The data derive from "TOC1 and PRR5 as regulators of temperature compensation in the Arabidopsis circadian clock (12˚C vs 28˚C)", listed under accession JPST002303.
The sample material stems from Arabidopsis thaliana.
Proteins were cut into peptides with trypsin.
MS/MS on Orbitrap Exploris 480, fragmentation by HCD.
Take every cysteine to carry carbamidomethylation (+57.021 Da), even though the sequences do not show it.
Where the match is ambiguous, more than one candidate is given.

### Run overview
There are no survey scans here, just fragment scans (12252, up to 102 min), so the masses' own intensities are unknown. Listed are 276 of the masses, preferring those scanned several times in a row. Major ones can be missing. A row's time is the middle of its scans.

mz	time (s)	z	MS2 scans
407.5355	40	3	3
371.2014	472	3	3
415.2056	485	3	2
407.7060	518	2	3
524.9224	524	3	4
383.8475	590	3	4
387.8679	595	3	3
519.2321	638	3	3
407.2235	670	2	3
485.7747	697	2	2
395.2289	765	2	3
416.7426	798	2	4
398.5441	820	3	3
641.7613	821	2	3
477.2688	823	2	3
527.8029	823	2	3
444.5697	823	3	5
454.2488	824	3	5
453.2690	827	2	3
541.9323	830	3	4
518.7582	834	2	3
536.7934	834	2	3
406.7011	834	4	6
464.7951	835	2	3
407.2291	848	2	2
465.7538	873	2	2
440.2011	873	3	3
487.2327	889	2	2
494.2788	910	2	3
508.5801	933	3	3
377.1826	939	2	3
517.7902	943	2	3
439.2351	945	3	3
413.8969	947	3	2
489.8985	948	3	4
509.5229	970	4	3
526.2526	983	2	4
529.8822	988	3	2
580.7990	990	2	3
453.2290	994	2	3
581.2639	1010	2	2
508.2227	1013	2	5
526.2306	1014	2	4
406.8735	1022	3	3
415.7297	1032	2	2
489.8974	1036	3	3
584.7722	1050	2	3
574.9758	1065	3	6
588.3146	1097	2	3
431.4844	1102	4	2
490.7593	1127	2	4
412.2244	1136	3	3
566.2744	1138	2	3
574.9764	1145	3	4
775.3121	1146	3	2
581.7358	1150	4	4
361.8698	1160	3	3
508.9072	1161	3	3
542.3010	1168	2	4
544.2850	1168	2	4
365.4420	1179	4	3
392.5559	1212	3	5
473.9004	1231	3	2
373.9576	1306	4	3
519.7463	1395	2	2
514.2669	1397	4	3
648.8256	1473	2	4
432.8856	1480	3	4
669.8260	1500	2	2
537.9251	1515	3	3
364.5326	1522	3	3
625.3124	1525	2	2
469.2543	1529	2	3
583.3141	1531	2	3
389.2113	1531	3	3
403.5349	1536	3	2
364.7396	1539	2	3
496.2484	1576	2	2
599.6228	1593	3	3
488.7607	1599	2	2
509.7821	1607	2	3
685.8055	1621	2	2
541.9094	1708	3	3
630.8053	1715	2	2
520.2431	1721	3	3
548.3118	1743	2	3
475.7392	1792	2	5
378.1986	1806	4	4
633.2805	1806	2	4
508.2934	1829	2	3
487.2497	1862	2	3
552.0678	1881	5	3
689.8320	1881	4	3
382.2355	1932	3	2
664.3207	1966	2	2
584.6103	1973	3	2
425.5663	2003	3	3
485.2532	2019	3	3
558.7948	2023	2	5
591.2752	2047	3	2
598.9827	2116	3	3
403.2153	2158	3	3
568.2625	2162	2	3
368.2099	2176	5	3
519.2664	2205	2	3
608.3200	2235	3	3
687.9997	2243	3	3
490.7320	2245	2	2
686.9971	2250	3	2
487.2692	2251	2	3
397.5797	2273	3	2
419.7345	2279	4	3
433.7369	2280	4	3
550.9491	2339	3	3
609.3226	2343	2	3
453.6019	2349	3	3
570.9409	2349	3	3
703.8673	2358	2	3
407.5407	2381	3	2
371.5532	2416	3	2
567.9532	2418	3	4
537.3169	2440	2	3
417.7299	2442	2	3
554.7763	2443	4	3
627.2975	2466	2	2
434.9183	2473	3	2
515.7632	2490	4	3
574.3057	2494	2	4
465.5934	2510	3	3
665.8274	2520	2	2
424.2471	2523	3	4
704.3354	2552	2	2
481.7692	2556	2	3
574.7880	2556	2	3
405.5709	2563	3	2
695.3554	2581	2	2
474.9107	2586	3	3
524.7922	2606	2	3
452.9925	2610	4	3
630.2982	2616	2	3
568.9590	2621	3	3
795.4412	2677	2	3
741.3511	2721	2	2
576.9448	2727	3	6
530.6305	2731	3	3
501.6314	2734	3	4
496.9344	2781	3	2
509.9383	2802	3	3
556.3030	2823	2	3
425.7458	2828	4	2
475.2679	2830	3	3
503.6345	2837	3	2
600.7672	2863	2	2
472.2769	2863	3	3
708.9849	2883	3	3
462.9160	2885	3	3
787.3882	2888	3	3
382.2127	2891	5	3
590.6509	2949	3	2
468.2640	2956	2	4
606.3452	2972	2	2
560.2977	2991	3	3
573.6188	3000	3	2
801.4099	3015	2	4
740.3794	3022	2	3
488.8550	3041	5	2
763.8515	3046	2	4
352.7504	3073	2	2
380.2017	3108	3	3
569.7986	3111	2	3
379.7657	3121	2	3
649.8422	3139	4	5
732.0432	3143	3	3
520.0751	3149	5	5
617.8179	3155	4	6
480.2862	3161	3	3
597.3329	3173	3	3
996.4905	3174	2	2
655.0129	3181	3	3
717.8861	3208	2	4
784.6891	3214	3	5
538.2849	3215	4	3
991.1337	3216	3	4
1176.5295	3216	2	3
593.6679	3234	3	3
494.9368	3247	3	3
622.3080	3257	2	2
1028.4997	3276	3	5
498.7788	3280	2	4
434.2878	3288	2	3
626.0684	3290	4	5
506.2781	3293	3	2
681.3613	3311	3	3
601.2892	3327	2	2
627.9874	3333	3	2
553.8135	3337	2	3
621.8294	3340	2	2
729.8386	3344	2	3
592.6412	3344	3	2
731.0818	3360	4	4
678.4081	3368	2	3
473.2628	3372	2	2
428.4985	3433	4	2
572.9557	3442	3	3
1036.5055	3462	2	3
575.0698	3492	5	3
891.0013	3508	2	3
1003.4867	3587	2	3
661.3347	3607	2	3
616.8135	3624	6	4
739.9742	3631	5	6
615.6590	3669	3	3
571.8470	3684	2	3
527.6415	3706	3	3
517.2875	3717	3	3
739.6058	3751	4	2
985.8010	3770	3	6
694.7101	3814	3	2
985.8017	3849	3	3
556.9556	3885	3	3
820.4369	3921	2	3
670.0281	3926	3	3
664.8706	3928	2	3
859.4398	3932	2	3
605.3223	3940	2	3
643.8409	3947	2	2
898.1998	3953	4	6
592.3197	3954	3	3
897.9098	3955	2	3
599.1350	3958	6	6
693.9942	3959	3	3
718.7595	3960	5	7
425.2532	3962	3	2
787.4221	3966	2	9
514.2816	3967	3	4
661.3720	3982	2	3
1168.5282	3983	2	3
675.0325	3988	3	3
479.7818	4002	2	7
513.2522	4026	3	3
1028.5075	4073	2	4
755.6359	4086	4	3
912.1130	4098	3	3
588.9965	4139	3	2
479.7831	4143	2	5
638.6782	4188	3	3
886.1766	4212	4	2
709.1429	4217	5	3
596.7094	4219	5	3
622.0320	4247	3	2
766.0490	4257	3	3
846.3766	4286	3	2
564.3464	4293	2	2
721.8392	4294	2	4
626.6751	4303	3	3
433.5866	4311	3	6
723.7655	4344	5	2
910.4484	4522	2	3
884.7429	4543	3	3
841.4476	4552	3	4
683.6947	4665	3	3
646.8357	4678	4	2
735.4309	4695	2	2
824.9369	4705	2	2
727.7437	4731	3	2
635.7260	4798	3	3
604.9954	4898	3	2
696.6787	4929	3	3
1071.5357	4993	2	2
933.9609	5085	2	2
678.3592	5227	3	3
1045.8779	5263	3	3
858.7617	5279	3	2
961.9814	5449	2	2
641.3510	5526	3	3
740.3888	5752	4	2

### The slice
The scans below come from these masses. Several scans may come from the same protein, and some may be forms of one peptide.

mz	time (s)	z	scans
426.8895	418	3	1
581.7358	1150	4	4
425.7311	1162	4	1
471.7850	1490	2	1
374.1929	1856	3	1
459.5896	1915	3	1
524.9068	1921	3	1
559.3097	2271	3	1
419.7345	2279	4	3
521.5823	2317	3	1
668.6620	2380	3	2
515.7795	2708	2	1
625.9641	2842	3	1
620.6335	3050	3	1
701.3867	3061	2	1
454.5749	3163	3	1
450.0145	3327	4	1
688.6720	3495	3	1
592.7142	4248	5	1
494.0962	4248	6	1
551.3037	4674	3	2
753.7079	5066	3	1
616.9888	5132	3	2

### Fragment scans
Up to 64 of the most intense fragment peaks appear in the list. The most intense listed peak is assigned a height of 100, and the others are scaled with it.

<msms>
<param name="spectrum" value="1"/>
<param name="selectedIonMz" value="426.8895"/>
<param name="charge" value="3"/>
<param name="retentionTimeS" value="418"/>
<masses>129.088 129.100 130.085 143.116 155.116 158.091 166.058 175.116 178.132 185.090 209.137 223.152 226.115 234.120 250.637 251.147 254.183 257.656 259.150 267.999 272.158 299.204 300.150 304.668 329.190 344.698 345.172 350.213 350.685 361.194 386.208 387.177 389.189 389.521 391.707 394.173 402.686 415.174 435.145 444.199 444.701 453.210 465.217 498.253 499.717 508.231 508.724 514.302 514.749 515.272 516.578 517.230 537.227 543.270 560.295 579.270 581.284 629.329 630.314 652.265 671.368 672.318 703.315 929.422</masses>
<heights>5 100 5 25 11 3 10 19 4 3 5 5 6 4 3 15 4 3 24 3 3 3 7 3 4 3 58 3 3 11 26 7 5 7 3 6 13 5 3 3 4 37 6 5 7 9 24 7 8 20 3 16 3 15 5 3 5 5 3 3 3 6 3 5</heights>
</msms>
Peptide: LHVNDADKGGPR, 99%
Protein: Protein EARLY FLOWERING 3 (ELF3, O82804)
Labelled peaks: y(4) = 386.208 | y(1) = 175.116 | b(2) = 251.147 | y(10) 2+ = 514.749 | y(11) 3+ isotope = 389.521 | y(5) = 514.302 | y(9) 2+ = 465.217 | y(11) 3+ = 389.189 | a(2) = 223.152 | y(9) = 929.422 | y(6) = 629.329 | y(3) = 329.190 | y(7) 2+ = 350.685 | y(5) 2+ = 257.656 | y(1)-NH3 = 158.091 | b(3) = 350.213

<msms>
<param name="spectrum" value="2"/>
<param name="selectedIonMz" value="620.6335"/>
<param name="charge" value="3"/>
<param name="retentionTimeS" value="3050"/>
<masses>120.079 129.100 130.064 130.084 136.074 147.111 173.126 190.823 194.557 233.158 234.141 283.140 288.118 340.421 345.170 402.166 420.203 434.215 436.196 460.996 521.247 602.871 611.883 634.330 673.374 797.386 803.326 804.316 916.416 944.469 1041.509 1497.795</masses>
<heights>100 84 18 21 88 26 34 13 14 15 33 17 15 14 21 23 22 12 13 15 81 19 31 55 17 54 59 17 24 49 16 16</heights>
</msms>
Peptide: MKEGQNDIFYITGESK, 90%
Protein: Heat shock protein 90-2 (HSP90-2, P55737) (or a close relative)
Labelled peaks: immonium F = 120.079 | immonium Y = 136.074 | y(1)-H2O = 129.100 | y(5) = 521.247 | b(7) = 803.326 | y(6) = 634.330 | y(7) = 797.386 | y(8) = 944.469 | y(2) = 234.141 | y(1) = 147.111 | b(8) = 916.416 | b(7) 2+ = 402.166 | y(4) = 420.203 | y(1)-NH3 = 130.084 | y(3)-H2O = 345.170

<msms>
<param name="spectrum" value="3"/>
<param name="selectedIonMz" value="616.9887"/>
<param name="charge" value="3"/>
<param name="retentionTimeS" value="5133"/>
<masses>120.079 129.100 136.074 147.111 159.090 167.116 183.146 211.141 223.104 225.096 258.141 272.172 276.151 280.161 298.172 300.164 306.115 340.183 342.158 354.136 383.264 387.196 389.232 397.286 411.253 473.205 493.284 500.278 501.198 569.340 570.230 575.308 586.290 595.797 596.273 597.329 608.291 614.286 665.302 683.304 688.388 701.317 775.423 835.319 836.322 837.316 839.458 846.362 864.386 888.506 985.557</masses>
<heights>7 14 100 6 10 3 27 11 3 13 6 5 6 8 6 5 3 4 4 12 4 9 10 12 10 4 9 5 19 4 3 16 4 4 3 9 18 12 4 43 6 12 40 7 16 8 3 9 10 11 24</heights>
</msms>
Peptide: HSEFISYPISLWIEK, 99%
Protein: Heat shock protein 90-2 (HSP90-2, P55737) (or a close relative)
Labelled peaks: immonium Y = 136.074 | b(6)-H2O = 683.304 | y(6) = 775.423 | internal-PI-CO = 183.146 | y(8) = 985.557 | b(4) = 501.198 | y(4) = 575.308 | y(1)-H2O = 129.100 | b(2) = 225.096 | b(6) = 701.317 | b(5) = 614.286 | b(3) = 354.136 | y(7) = 888.506 | internal-PI = 211.141 | y(3) = 389.232 | immonium W = 159.090 | internal-PISL = 411.253 | b(7) = 864.386 | b(7)-H2O = 846.362 | y(8) 2+ = 493.284 | internal-PISLW = 597.329 | internal-SLW = 387.196 | internal-PIS-H2O = 280.161 | immonium F = 120.079 | y(1) = 147.111 | internal-PIS = 298.172 | y(2) = 276.151 | y(5) = 688.388 | y(2)-H2O = 258.141 | internal-ISLW = 500.278 | internal-LW = 300.164 | internal-LW-CO = 272.172 | b(6)-H2O 2+ = 342.158 | a(5) = 586.290 | a(4) = 473.205 | b(5)-H2O = 596.273

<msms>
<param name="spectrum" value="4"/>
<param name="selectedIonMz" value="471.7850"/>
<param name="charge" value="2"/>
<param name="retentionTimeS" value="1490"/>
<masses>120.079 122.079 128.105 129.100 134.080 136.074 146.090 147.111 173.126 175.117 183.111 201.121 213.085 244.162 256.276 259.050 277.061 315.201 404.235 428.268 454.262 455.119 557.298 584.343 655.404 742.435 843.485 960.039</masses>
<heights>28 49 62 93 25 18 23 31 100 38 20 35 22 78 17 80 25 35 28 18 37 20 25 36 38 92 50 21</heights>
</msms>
Peptide: VTSGGIIAPK, 99%
Protein: Dentin sialophosphoprotein-like protein (At5g52530, Q9FGR1)
Labelled peaks: a(2) = 173.126 | y(1)-H2O = 129.100 | y(8) = 742.435 | y(2) = 244.162 | y(9) = 843.485 | y(7) = 655.404 | y(3) = 315.201 | b(2) = 201.121 | y(1) = 147.111 | b(2)-H2O = 183.111

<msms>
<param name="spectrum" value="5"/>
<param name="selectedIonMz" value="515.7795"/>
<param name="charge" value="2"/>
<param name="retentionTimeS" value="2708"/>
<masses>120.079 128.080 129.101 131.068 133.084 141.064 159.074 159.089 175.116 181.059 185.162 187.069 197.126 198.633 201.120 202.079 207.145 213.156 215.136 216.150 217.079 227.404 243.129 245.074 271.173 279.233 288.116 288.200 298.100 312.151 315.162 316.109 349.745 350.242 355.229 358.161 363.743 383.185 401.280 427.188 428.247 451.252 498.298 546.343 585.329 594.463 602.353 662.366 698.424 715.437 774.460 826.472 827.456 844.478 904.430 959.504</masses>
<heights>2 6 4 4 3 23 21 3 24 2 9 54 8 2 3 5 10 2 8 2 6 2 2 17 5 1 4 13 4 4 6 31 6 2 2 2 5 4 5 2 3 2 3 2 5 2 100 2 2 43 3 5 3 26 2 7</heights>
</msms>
Peptide: ADEISNIIR, 99%
Protein: ATP synthase subunit alpha, chloroplastic (atpA, P56757)
Labelled peaks: y(5) = 602.353 | b(2) = 187.069 | y(6) = 715.437 | b(3) = 316.109 | y(7) = 844.478 | y(1) = 175.116 | a(2) = 159.074 | internal-DE = 245.074 | y(2) = 288.200 | internal-EI-CO = 215.136 | y(8) = 959.504 | internal-ISN = 315.162 | internal-DE-CO = 217.079 | y(3) = 401.280 | y(5)-NH3 = 585.329 | y(2)-NH3 = 271.173 | internal-SN = 202.079 | y(7)-H2O = 826.472 | a(3) = 288.116 | b(3)-H2O = 298.100 | internal-ISNI = 428.247 | y(7)-NH3 = 827.456 | y(4)-NH3 = 498.298 | internal-IS = 201.120 | internal-EI = 243.129

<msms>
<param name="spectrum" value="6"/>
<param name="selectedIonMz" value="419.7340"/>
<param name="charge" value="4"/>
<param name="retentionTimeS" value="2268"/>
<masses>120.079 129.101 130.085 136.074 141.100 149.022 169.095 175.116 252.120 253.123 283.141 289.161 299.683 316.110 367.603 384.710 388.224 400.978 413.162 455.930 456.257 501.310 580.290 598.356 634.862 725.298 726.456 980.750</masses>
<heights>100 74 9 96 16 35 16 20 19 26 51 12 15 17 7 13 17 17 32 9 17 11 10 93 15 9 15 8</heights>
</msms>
Peptide: FYPAEDVKKPLVNR, 99%
Protein: Large ribosomal subunit protein eL6z (RPL6A, Q9FZ76)
Labelled peaks: immonium F = 120.079 | immonium Y = 136.074 | y(5) = 598.356 | a(2) = 283.141 | internal-PAED = 413.162 | y(1) = 175.116 | y(3) = 388.224 | internal-AED = 316.110 | internal-PA-CO = 141.100 | internal-PA = 169.095 | y(6) = 726.456 | y(11) 2+ = 634.862 | y(5) 2+ = 299.683 | y(2) = 289.161 | y(4) = 501.310 | y(12) 3+ = 455.930

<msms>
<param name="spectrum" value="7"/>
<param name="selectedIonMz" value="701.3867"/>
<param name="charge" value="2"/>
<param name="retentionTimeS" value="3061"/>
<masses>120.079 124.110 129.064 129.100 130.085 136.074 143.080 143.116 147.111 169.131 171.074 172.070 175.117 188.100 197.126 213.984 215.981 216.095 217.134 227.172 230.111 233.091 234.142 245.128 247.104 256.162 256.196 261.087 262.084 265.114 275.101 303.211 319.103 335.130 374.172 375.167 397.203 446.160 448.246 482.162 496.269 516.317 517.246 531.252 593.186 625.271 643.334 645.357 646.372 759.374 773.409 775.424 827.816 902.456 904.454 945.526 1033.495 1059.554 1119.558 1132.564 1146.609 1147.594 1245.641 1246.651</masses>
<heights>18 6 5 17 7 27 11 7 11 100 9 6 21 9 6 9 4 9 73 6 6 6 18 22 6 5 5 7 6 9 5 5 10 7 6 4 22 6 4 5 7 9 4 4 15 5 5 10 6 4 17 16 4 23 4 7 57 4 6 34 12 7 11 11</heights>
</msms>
Peptide: AAISNGIEVVSVSR, 90%
Protein: Uncharacterized protein At1g32220, chloroplastic (At1g32220, Q9FVR6)
Labelled peaks: y(1) = 175.117 | y(7) = 775.424 | b(2) = 143.080 | y(9) = 945.526 | b(3) = 256.162 | y(4) = 448.246
Likely co-fragmented peptide: LMEYGNM(ox)LVMEQENVKR, charge 3, m/z 700.67; its peaks: b(2) = 245.128 | y(2) = 303.211 | b(3) = 374.172 | y(4) = 516.317 | y(5) = 645.357 | y(7) = 902.456 | y(8) = 1033.495 | y(9) = 1132.564 | y(10) = 1245.641

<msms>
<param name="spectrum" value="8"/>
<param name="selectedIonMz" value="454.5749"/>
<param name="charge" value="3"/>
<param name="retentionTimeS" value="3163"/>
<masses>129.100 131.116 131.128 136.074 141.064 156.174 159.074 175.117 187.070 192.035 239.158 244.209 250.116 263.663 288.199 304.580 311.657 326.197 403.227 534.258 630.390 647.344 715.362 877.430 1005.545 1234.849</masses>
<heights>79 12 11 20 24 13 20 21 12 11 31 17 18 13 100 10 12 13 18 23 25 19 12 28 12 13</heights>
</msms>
Peptide: ADGIKTELMDLR, 99%
Protein: Proteasome subunit beta type-1 (PBF1, P42742)
Labelled peaks: y(2) = 288.199 | y(7) = 877.430 | y(4) = 534.258 | y(1) = 175.117 | a(2) = 159.074 | y(5) = 647.344 | y(3) = 403.227 | b(2) = 187.070 | y(8) = 1005.545 | b(7) = 715.362

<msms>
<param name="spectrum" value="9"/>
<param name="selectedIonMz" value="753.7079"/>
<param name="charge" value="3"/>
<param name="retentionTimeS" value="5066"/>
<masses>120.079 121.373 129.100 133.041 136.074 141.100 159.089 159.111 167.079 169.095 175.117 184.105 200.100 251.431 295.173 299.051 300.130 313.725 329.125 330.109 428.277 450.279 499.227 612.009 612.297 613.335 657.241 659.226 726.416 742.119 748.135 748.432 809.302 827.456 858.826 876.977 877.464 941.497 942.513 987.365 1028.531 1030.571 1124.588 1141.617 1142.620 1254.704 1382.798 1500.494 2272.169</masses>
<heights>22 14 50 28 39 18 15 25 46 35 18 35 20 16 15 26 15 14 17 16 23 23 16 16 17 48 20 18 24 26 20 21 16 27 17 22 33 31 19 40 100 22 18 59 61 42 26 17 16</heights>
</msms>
Peptide: QMSCPAMAQLLSNTLYFKR, 90%
Protein: Proteasome subunit beta type-1 (PBF1, P42742)
Labelled peaks: y(8) = 1028.531 | y(9) isotope = 1142.620 | y(9) = 1141.617 | y(4) = 613.335 | y(10) = 1254.704 | b(9)-H2O = 987.365 | immonium Y = 136.074 | y(7) = 941.497 | immonium C(cam) = 133.041 | y(6) = 827.456 | y(11) = 1382.798 | y(5) = 726.416 | y(3) = 450.279 | y(15) 2+ = 876.977 | immonium F = 120.079 | b(6)-H2O = 657.241 | y(1) = 175.117 | y(9)-NH3 = 1124.588 | b(3)-H2O = 329.125 | b(3)-NH3 = 330.109 | internal-PAMAQ = 499.227

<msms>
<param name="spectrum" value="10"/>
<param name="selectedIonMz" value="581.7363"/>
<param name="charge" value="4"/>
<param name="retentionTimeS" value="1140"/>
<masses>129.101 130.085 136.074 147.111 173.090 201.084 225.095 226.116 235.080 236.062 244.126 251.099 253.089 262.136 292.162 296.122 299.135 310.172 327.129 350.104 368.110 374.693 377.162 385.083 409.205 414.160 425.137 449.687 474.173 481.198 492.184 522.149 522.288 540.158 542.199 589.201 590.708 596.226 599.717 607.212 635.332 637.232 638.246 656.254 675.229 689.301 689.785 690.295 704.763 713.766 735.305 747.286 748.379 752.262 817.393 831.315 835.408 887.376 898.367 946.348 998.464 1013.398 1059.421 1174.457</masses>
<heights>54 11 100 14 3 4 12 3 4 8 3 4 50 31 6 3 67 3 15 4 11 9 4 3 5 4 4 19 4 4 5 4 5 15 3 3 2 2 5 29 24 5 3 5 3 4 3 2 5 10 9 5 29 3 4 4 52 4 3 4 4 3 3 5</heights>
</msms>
Peptide: no reliable match

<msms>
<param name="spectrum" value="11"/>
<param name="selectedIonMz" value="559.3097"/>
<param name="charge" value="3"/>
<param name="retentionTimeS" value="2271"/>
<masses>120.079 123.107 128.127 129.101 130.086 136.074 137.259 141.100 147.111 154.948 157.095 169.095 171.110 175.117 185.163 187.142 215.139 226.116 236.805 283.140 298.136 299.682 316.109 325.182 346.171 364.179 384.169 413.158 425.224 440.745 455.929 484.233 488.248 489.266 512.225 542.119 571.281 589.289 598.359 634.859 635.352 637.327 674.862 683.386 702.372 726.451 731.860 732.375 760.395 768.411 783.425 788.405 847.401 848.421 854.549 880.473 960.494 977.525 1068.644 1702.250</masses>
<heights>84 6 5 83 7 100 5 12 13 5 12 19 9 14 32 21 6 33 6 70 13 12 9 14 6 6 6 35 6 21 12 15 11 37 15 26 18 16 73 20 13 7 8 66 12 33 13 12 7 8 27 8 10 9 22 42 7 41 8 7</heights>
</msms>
Same neutral mass as scan 6, at another charge and at about the same time. Shared peaks include scan 6's y(1), y(5), y(5) 2+, y(6), y(11) 2+ and y(12) 3+.
Peptide: FYPAEDVKKPLVNR, 99%
Protein: Large ribosomal subunit protein eL6z (RPL6A, Q9FZ76)
Labelled peaks: immonium Y = 136.074 | immonium F = 120.079 | y(5) = 598.359 | a(2) = 283.140 | y(12) 2+ = 683.386 | internal-PAED = 413.158 | y(6) = 726.451 | y(7) = 854.549 | y(11) 2+ = 634.859 | internal-PAEDV = 512.225 | y(1) = 175.117 | internal-PAE = 298.136 | y(5) 2+ = 299.682 | y(12) 3+ = 455.929 | internal-AED = 316.109 | y(12)-NH3 2+ = 674.862 | y(9) = 1068.644

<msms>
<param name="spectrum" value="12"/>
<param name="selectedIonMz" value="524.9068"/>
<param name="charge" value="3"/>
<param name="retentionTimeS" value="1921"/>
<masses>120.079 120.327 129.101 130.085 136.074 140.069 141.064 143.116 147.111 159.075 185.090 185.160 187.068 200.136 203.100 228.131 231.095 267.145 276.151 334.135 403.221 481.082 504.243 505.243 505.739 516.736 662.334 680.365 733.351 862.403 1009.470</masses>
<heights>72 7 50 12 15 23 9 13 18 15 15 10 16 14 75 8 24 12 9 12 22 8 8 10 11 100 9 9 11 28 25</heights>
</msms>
Peptide: TEGEFFEAEKEEK, 99%
Protein: Large ribosomal subunit protein eL6z (RPL6A, Q9FZ76) (or a close relative)
Labelled peaks: y(3) 2+ = 203.100 | immonium F = 120.079 | y(1)-H2O = 129.101 | y(7) = 862.403 | y(8) = 1009.470 | b(2) = 231.095 | y(1) = 147.111 | internal-EG = 187.068 | internal-EG-CO = 159.075 | internal-GEF = 334.135 | y(4) 2+ = 267.145 | y(1)-NH3 = 130.085 | y(8) 2+ = 505.243 | y(2) = 276.151 | y(5) = 662.334

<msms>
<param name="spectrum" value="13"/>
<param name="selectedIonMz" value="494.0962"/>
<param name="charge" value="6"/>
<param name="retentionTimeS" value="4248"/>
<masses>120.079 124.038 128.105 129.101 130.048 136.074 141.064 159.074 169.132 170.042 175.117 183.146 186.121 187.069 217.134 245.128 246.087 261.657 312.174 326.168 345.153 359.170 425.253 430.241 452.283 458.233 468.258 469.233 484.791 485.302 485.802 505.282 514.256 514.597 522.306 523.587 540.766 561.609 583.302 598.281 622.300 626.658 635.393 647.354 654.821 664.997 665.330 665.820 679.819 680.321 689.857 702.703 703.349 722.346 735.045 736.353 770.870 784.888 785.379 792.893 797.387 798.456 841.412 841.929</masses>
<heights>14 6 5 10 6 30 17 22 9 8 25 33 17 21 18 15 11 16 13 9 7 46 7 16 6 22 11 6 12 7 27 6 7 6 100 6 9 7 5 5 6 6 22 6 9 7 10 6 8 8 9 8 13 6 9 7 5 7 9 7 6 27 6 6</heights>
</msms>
Peptide: IMNVLGEPIDERGEIKTEHYLPIHR, 99%
Protein: ATP synthase subunit beta-1, mitochondrial (At5g08670, P83483) (or a close relative)
Labelled peaks: y(4) = 522.306 | b(3) = 359.170 | immonium Y = 136.074 | y(6) = 798.456 | y(1) = 175.117 | internal-GE-CO = 159.074 | y(5) = 635.393 | b(4) = 458.233 | internal-GE = 187.069 | a(2) = 217.134 | y(4) 2+ = 261.657 | a(4) = 430.241 | b(2) = 245.128 | y(2) = 312.174 | y(7) 2+ = 468.258 | internal-MN = 246.087 | y(16) 3+ isotope = 665.330 | internal-PID = 326.168 | y(18) 3+ = 735.045 | y(17) 3+ = 702.703 | internal-MNV = 345.153 | y(3) = 425.253 | internal-IDER = 514.256 | y(16) 3+ = 664.997 | y(10) 2+ = 647.354 | y(4)-NH3 = 505.282 | y(15) 3+ = 626.658 | y(9) 2+ = 583.302

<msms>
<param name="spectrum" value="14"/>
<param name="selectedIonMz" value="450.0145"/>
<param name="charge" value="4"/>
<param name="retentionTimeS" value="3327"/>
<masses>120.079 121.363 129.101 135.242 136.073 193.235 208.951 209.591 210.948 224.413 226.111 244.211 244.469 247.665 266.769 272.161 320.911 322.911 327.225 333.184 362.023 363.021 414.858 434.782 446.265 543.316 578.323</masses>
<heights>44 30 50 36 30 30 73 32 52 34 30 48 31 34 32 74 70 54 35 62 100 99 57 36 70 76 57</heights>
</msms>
Peptide: KPAM(ox)KEIIIDVPLASR, 90%
Protein: Photosystem I reaction center subunit III, chloroplastic (PSAF, Q9SHE8)
Labelled peaks: y(5) = 543.316 | y(5) 2+ = 272.161 | y(4) = 446.265 | y(3) = 333.184 | b(10) 2+ = 578.323

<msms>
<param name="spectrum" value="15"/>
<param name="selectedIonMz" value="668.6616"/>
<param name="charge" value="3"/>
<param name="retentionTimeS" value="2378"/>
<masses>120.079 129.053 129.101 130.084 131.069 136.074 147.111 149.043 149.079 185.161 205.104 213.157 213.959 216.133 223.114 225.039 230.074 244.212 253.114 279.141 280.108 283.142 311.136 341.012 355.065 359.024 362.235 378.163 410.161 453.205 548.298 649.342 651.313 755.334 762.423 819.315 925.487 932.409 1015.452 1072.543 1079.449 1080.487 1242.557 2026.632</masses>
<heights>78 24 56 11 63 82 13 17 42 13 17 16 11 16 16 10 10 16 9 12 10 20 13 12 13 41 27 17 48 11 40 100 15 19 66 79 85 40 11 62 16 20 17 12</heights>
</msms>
Peptide: M(ox)KEGQNDIFYITGESKK, 99%
Protein: Heat shock protein 90-2 (HSP90-2, P55737) (or a close relative)
Labelled peaks: y(6) = 649.342 | y(8) = 925.487 | immonium Y = 136.074 | b(7) = 819.315 | immonium F = 120.079 | y(7) = 762.423 | y(9) = 1072.543 | y(1)-H2O = 129.101 | b(7) 2+ = 410.161 | b(8) = 932.409 | y(5) = 548.298 | y(3) = 362.235 | internal-FY-CO = 283.142 | internal-SK = 216.133 | internal-FY = 311.136 | y(1) = 147.111 | y(1)-NH3 = 130.084 | internal-ND = 230.074

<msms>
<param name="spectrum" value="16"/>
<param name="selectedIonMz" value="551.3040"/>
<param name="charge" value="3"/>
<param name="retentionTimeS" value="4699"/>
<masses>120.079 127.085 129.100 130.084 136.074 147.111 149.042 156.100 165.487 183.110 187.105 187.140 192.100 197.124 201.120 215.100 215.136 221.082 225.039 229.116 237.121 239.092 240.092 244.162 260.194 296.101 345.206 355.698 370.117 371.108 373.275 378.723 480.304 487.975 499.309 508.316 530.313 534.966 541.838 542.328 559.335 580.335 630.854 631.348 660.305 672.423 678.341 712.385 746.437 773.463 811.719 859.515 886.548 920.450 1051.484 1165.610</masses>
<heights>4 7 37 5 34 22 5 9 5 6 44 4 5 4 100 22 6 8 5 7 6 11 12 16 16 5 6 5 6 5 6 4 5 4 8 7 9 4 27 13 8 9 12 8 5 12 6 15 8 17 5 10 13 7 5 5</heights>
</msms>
Peptide: DIYTGDKLEIMILK, 99%
Protein: Proteasome subunit beta type-1 (PBF1, P42742)
Labelled peaks: a(2) = 201.120 | y(1)-H2O = 129.100 | immonium Y = 136.074 | y(1) = 147.111 | y(2) = 260.194 | y(12) 2+ = 712.385 | y(11) 2+ = 630.854 | y(7) = 859.515 | y(10) 2+ = 580.335 | y(6) = 746.437 | b(2) = 229.116 | y(3) = 373.275 | y(1)-NH3 = 130.084 | y(3) 2+ = 187.140

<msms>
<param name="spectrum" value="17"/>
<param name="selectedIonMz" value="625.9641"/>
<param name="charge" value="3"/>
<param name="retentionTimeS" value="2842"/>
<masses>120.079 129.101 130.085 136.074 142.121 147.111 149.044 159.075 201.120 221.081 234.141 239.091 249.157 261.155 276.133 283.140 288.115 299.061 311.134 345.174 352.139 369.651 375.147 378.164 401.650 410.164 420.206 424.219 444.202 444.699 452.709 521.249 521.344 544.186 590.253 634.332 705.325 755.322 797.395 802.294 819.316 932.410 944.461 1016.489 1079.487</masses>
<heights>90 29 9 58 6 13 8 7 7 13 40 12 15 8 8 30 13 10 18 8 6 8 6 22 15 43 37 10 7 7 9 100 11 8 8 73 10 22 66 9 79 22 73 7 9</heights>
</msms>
Against scan 2, this peptide measures about 15.99 Da heavier. The peaks in common include that scan's y(1), y(2), y(4), y(5), y(6), y(7) and y(8). Moved by the same mass, divided by the ion's charge: that scan's b(7) to 819.316, b(7) 2+ to 410.164, b(8) to 932.410.
Peptide: M(ox)KEGQNDIFYITGESK, 99%
Protein: Heat shock protein 90-2 (HSP90-2, P55737) (or a close relative)
Labelled peaks: y(5) = 521.249 | immonium F = 120.079 | b(7) = 819.316 | y(8) = 944.461 | y(6) = 634.332 | y(7) = 797.395 | immonium Y = 136.074 | b(7) 2+ = 410.164 | y(2) = 234.141 | y(4) = 420.206 | internal-FY-CO = 283.140 | y(1)-H2O = 129.101 | b(7)-CH4SO = 755.322 | b(8) = 932.410 | internal-FY = 311.134 | b(7)-NH3 2+ = 401.650 | internal-TGE = 288.115 | y(1) = 147.111 | internal-IFY = 424.219 | b(7)-NH3 = 802.294 | y(1)-NH3 = 130.085 | internal-IF = 261.155 | y(3)-H2O = 345.174 | b(2) = 276.133 | b(5) = 590.253 | internal-TG = 159.075 | internal-TGES = 375.147

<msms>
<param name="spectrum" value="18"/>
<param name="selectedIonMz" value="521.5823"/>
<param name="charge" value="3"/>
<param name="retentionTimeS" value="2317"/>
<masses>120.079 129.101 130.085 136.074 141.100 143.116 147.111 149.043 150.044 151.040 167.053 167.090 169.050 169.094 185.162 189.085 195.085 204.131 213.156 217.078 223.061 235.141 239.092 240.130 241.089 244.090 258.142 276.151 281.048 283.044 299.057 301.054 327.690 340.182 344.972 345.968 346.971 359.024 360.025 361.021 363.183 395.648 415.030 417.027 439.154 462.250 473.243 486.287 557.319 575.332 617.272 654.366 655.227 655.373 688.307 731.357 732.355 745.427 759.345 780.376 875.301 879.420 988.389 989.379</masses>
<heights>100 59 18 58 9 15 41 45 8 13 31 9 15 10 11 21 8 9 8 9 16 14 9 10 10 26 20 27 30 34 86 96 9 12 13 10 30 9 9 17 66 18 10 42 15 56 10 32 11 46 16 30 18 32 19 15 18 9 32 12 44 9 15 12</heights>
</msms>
Peptide: SEGHEDYGLLVSEK, 99%
Protein: Calnexin homolog 1 (CNX1, P29402)
Labelled peaks: y(3) = 363.183 | y(1)-H2O = 129.101 | immonium Y = 136.074 | y(4) = 462.250 | y(5) = 575.332 | b(8) = 875.301 | y(1) = 147.111 | y(2) = 276.151 | a(2) = 189.085 | y(2)-H2O = 258.142 | b(6) = 655.227 | y(1)-NH3 = 130.085 | b(9) = 988.389 | internal-GHED = 439.154 | y(5)-H2O = 557.319 | b(2) = 217.078 | y(7) = 745.427

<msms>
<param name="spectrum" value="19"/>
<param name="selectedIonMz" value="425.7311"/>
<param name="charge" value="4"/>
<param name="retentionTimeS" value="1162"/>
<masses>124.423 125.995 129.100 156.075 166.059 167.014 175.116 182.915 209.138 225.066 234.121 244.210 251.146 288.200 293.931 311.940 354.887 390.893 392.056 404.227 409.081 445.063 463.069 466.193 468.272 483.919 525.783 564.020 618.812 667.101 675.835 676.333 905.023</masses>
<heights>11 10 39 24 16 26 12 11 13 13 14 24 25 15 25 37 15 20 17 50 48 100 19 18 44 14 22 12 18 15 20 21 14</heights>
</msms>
Relative to scan 1, the neutral mass is about 421.25 Da heavier. Shared peaks include scan 1's b(2) and y(1). Moved by the same mass, divided by the ion's charge: that scan's y(5) 2+ to 468.272 (y(9) 2+ here), y(9) 2+ to 675.835 (y(13) 2+ here).
Peptide: LHVNDADKGGPRAPPR, 90%
Protein: Protein EARLY FLOWERING 3 (ELF3, O82804)
Labelled peaks: y(8) 2+ = 404.227 | y(9) 2+ = 468.272 | b(2) = 251.146 | y(10) 2+ = 525.783 | y(13) 2+ isotope = 676.333 | y(13) 2+ = 675.835 | y(12) 2+ = 618.812 | y(14) 3+ = 483.919 | y(1) = 175.116

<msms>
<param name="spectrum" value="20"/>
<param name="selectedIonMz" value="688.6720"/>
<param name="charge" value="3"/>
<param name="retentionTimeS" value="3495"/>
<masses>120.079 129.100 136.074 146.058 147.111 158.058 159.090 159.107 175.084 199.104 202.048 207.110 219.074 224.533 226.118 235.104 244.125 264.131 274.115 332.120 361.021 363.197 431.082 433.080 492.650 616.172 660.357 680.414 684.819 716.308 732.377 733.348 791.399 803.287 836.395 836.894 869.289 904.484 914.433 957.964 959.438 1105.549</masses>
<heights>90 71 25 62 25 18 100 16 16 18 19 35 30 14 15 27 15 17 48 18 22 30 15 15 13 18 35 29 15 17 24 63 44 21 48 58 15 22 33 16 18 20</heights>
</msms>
Peptide: KTM(ox)EINPENSIMDELRK, 90%
Protein: Heat shock protein 90-2 (HSP90-2, P55737) (or a close relative)
Labelled peaks: y(1)-H2O = 129.100 | b(6) = 733.348 | y(6) = 791.399 | y(5) = 660.357 | y(1) = 147.111 | y(7) = 904.484 | y(9) = 1105.549 | b(8) = 959.438 | b(6)-NH3 = 716.308

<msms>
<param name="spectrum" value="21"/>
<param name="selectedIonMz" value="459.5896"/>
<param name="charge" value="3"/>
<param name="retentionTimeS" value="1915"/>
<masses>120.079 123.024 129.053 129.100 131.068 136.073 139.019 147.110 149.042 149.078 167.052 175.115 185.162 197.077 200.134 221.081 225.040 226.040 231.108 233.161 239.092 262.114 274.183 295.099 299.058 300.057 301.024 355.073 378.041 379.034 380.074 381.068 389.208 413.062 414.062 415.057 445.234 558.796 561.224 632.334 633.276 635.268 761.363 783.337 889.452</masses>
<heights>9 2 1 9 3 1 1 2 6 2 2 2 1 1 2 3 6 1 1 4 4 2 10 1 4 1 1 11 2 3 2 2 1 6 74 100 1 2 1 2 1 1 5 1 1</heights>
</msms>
Peptide: LFNLKKEDDVR, 90%
Protein: Small ribosomal subunit protein eS6z (RPS6A, O48549)
Labelled peaks: y(2) = 274.183 | immonium F = 120.079 | y(6) = 761.363 | a(2) = 233.161 | y(10) 2+ = 632.334 | y(9) 2+ = 558.796 | y(1) = 175.115 | y(7) = 889.452 | y(5) = 633.276 | y(3) = 389.208 | y(7) 2+ = 445.234

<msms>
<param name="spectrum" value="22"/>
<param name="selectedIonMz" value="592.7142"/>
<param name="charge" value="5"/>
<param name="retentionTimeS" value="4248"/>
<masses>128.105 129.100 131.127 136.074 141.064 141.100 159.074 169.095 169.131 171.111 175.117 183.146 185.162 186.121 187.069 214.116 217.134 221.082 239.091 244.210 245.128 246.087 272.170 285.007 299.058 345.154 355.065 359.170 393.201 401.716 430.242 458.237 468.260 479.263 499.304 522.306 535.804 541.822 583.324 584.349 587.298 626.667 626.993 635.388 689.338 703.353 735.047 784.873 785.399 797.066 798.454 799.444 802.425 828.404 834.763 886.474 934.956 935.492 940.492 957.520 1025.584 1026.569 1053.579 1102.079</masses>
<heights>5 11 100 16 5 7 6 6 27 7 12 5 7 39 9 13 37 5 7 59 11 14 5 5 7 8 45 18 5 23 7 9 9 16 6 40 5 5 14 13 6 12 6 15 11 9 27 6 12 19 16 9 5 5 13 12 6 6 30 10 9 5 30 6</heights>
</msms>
The same neutral mass as scan 13, at another charge and at about the same time. The peaks in common include scan 13's b(4), y(1), y(4), y(5), y(6), y(7) 2+, y(15) 3+ and y(18) 3+.
Peptide: IMNVLGEPIDERGEIKTEHYLPIHR, 99%
Protein: ATP synthase subunit beta-1, mitochondrial (At5g08670, P83483) (or a close relative)
Labelled peaks: y(4) = 522.306 | a(2) = 217.134 | y(18) 3+ = 735.047 | y(20) 3+ = 797.066 | b(3) = 359.170 | y(6) = 798.454 | immonium Y = 136.074 | y(5) = 635.388 | y(21) 3+ = 834.763 | y(1) = 175.117 | y(15) 3+ = 626.667 | b(2) = 245.128 | y(7) 2+ = 468.260 | b(4) = 458.237 | internal-MNV = 345.154 | a(4) = 430.242 | y(18) 2+ = 1102.079 | y(7) = 935.492

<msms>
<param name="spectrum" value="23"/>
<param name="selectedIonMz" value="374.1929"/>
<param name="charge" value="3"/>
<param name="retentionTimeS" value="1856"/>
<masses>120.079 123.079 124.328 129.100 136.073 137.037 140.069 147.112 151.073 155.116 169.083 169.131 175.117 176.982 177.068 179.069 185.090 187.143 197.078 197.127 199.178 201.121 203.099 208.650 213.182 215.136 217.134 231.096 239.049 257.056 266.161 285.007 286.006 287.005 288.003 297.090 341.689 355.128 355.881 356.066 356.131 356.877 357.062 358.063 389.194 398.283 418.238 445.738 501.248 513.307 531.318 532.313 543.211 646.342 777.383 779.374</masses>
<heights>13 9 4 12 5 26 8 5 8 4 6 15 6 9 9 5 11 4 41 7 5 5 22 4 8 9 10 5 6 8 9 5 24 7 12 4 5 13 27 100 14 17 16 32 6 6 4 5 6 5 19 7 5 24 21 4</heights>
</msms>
Peptide: TELMDLRKD, 99%
Protein: Proteasome subunit beta type-1 (PBF1, P42742)
Labelled peaks: y(5) = 646.342 | a(2) = 203.099 | y(6) = 777.383 | y(4) = 531.318 | y(4) 2+ = 266.161 | y(6) 2+ = 389.194 | y(8)-H2O 2+ = 501.248 | y(7) 2+ = 445.738 | y(4)-H2O = 513.307 | b(2) = 231.096 | y(3) = 418.238

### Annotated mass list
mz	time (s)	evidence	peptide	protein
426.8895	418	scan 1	LHVNDADKGGPR	ELF3
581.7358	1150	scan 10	no label	-
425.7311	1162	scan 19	LHVNDADKGGPRAPPR	ELF3
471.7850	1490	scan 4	VTSGGIIAPK	Dentin sialophosphoprotein-like protein (Q9FGR1)
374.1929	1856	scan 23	TELMDLRKD	PBF1
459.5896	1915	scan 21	LFNLKKEDDVR	RPS6A
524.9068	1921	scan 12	TEGEFFEAEKEEK	RPL6A (or a close relative)
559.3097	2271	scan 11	FYPAEDVKKPLVNR	RPL6A
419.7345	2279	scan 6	FYPAEDVKKPLVNR	RPL6A
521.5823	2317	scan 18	SEGHEDYGLLVSEK	CNX1
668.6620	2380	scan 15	M(ox)KEGQNDIFYITGESKK	HSP90-2 (or a close relative)
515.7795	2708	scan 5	ADEISNIIR	atpA
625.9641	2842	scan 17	M(ox)KEGQNDIFYITGESK	HSP90-2 (or a close relative)
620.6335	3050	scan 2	MKEGQNDIFYITGESK	HSP90-2 (or a close relative)
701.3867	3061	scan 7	AAISNGIEVVSVSR	At1g32220
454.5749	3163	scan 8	ADGIKTELMDLR	PBF1
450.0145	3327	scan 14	KPAM(ox)KEIIIDVPLASR	PSAF
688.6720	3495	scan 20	KTM(ox)EINPENSIMDELRK	HSP90-2 (or a close relative)
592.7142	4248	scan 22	IMNVLGEPIDERGEIKTEHYLPIHR	At5g08670 (or a close relative)
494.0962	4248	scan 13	IMNVLGEPIDERGEIKTEHYLPIHR	At5g08670 (or a close relative)
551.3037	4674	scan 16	DIYTGDKLEIMILK	PBF1
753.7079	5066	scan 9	QMSCPAMAQLLSNTLYFKR	PBF1
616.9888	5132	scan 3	HSEFISYPISLWIEK	HSP90-2 (or a close relative)

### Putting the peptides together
- Scans 1 and 19: 2 peptides of Protein EARLY FLOWERING 3 (ELF3, O82804). These scans cover residues 18-33 of its 695 residues.
- Scans 2, 3, 15, 17 and 20: 4 peptides of Heat shock protein 90-2 (HSP90-2, P55737). These scans cover residues 198-212, 455-471 and 603-619 of its 699 residues. Each could also come from a close relative.
- Scans 6, 11 and 12: 2 peptides of Large ribosomal subunit protein eL6z (RPL6A, Q9FZ76). These scans cover residues 64-77 and 172-184 of its 233 residues. 1 of the peptides could also come from a close relative.
- Scans 8, 9, 16 and 23: 4 peptides of Proteasome subunit beta type-1 (PBF1, P42742). These scans cover residues 88-106 and 196-223 of its 223 residues.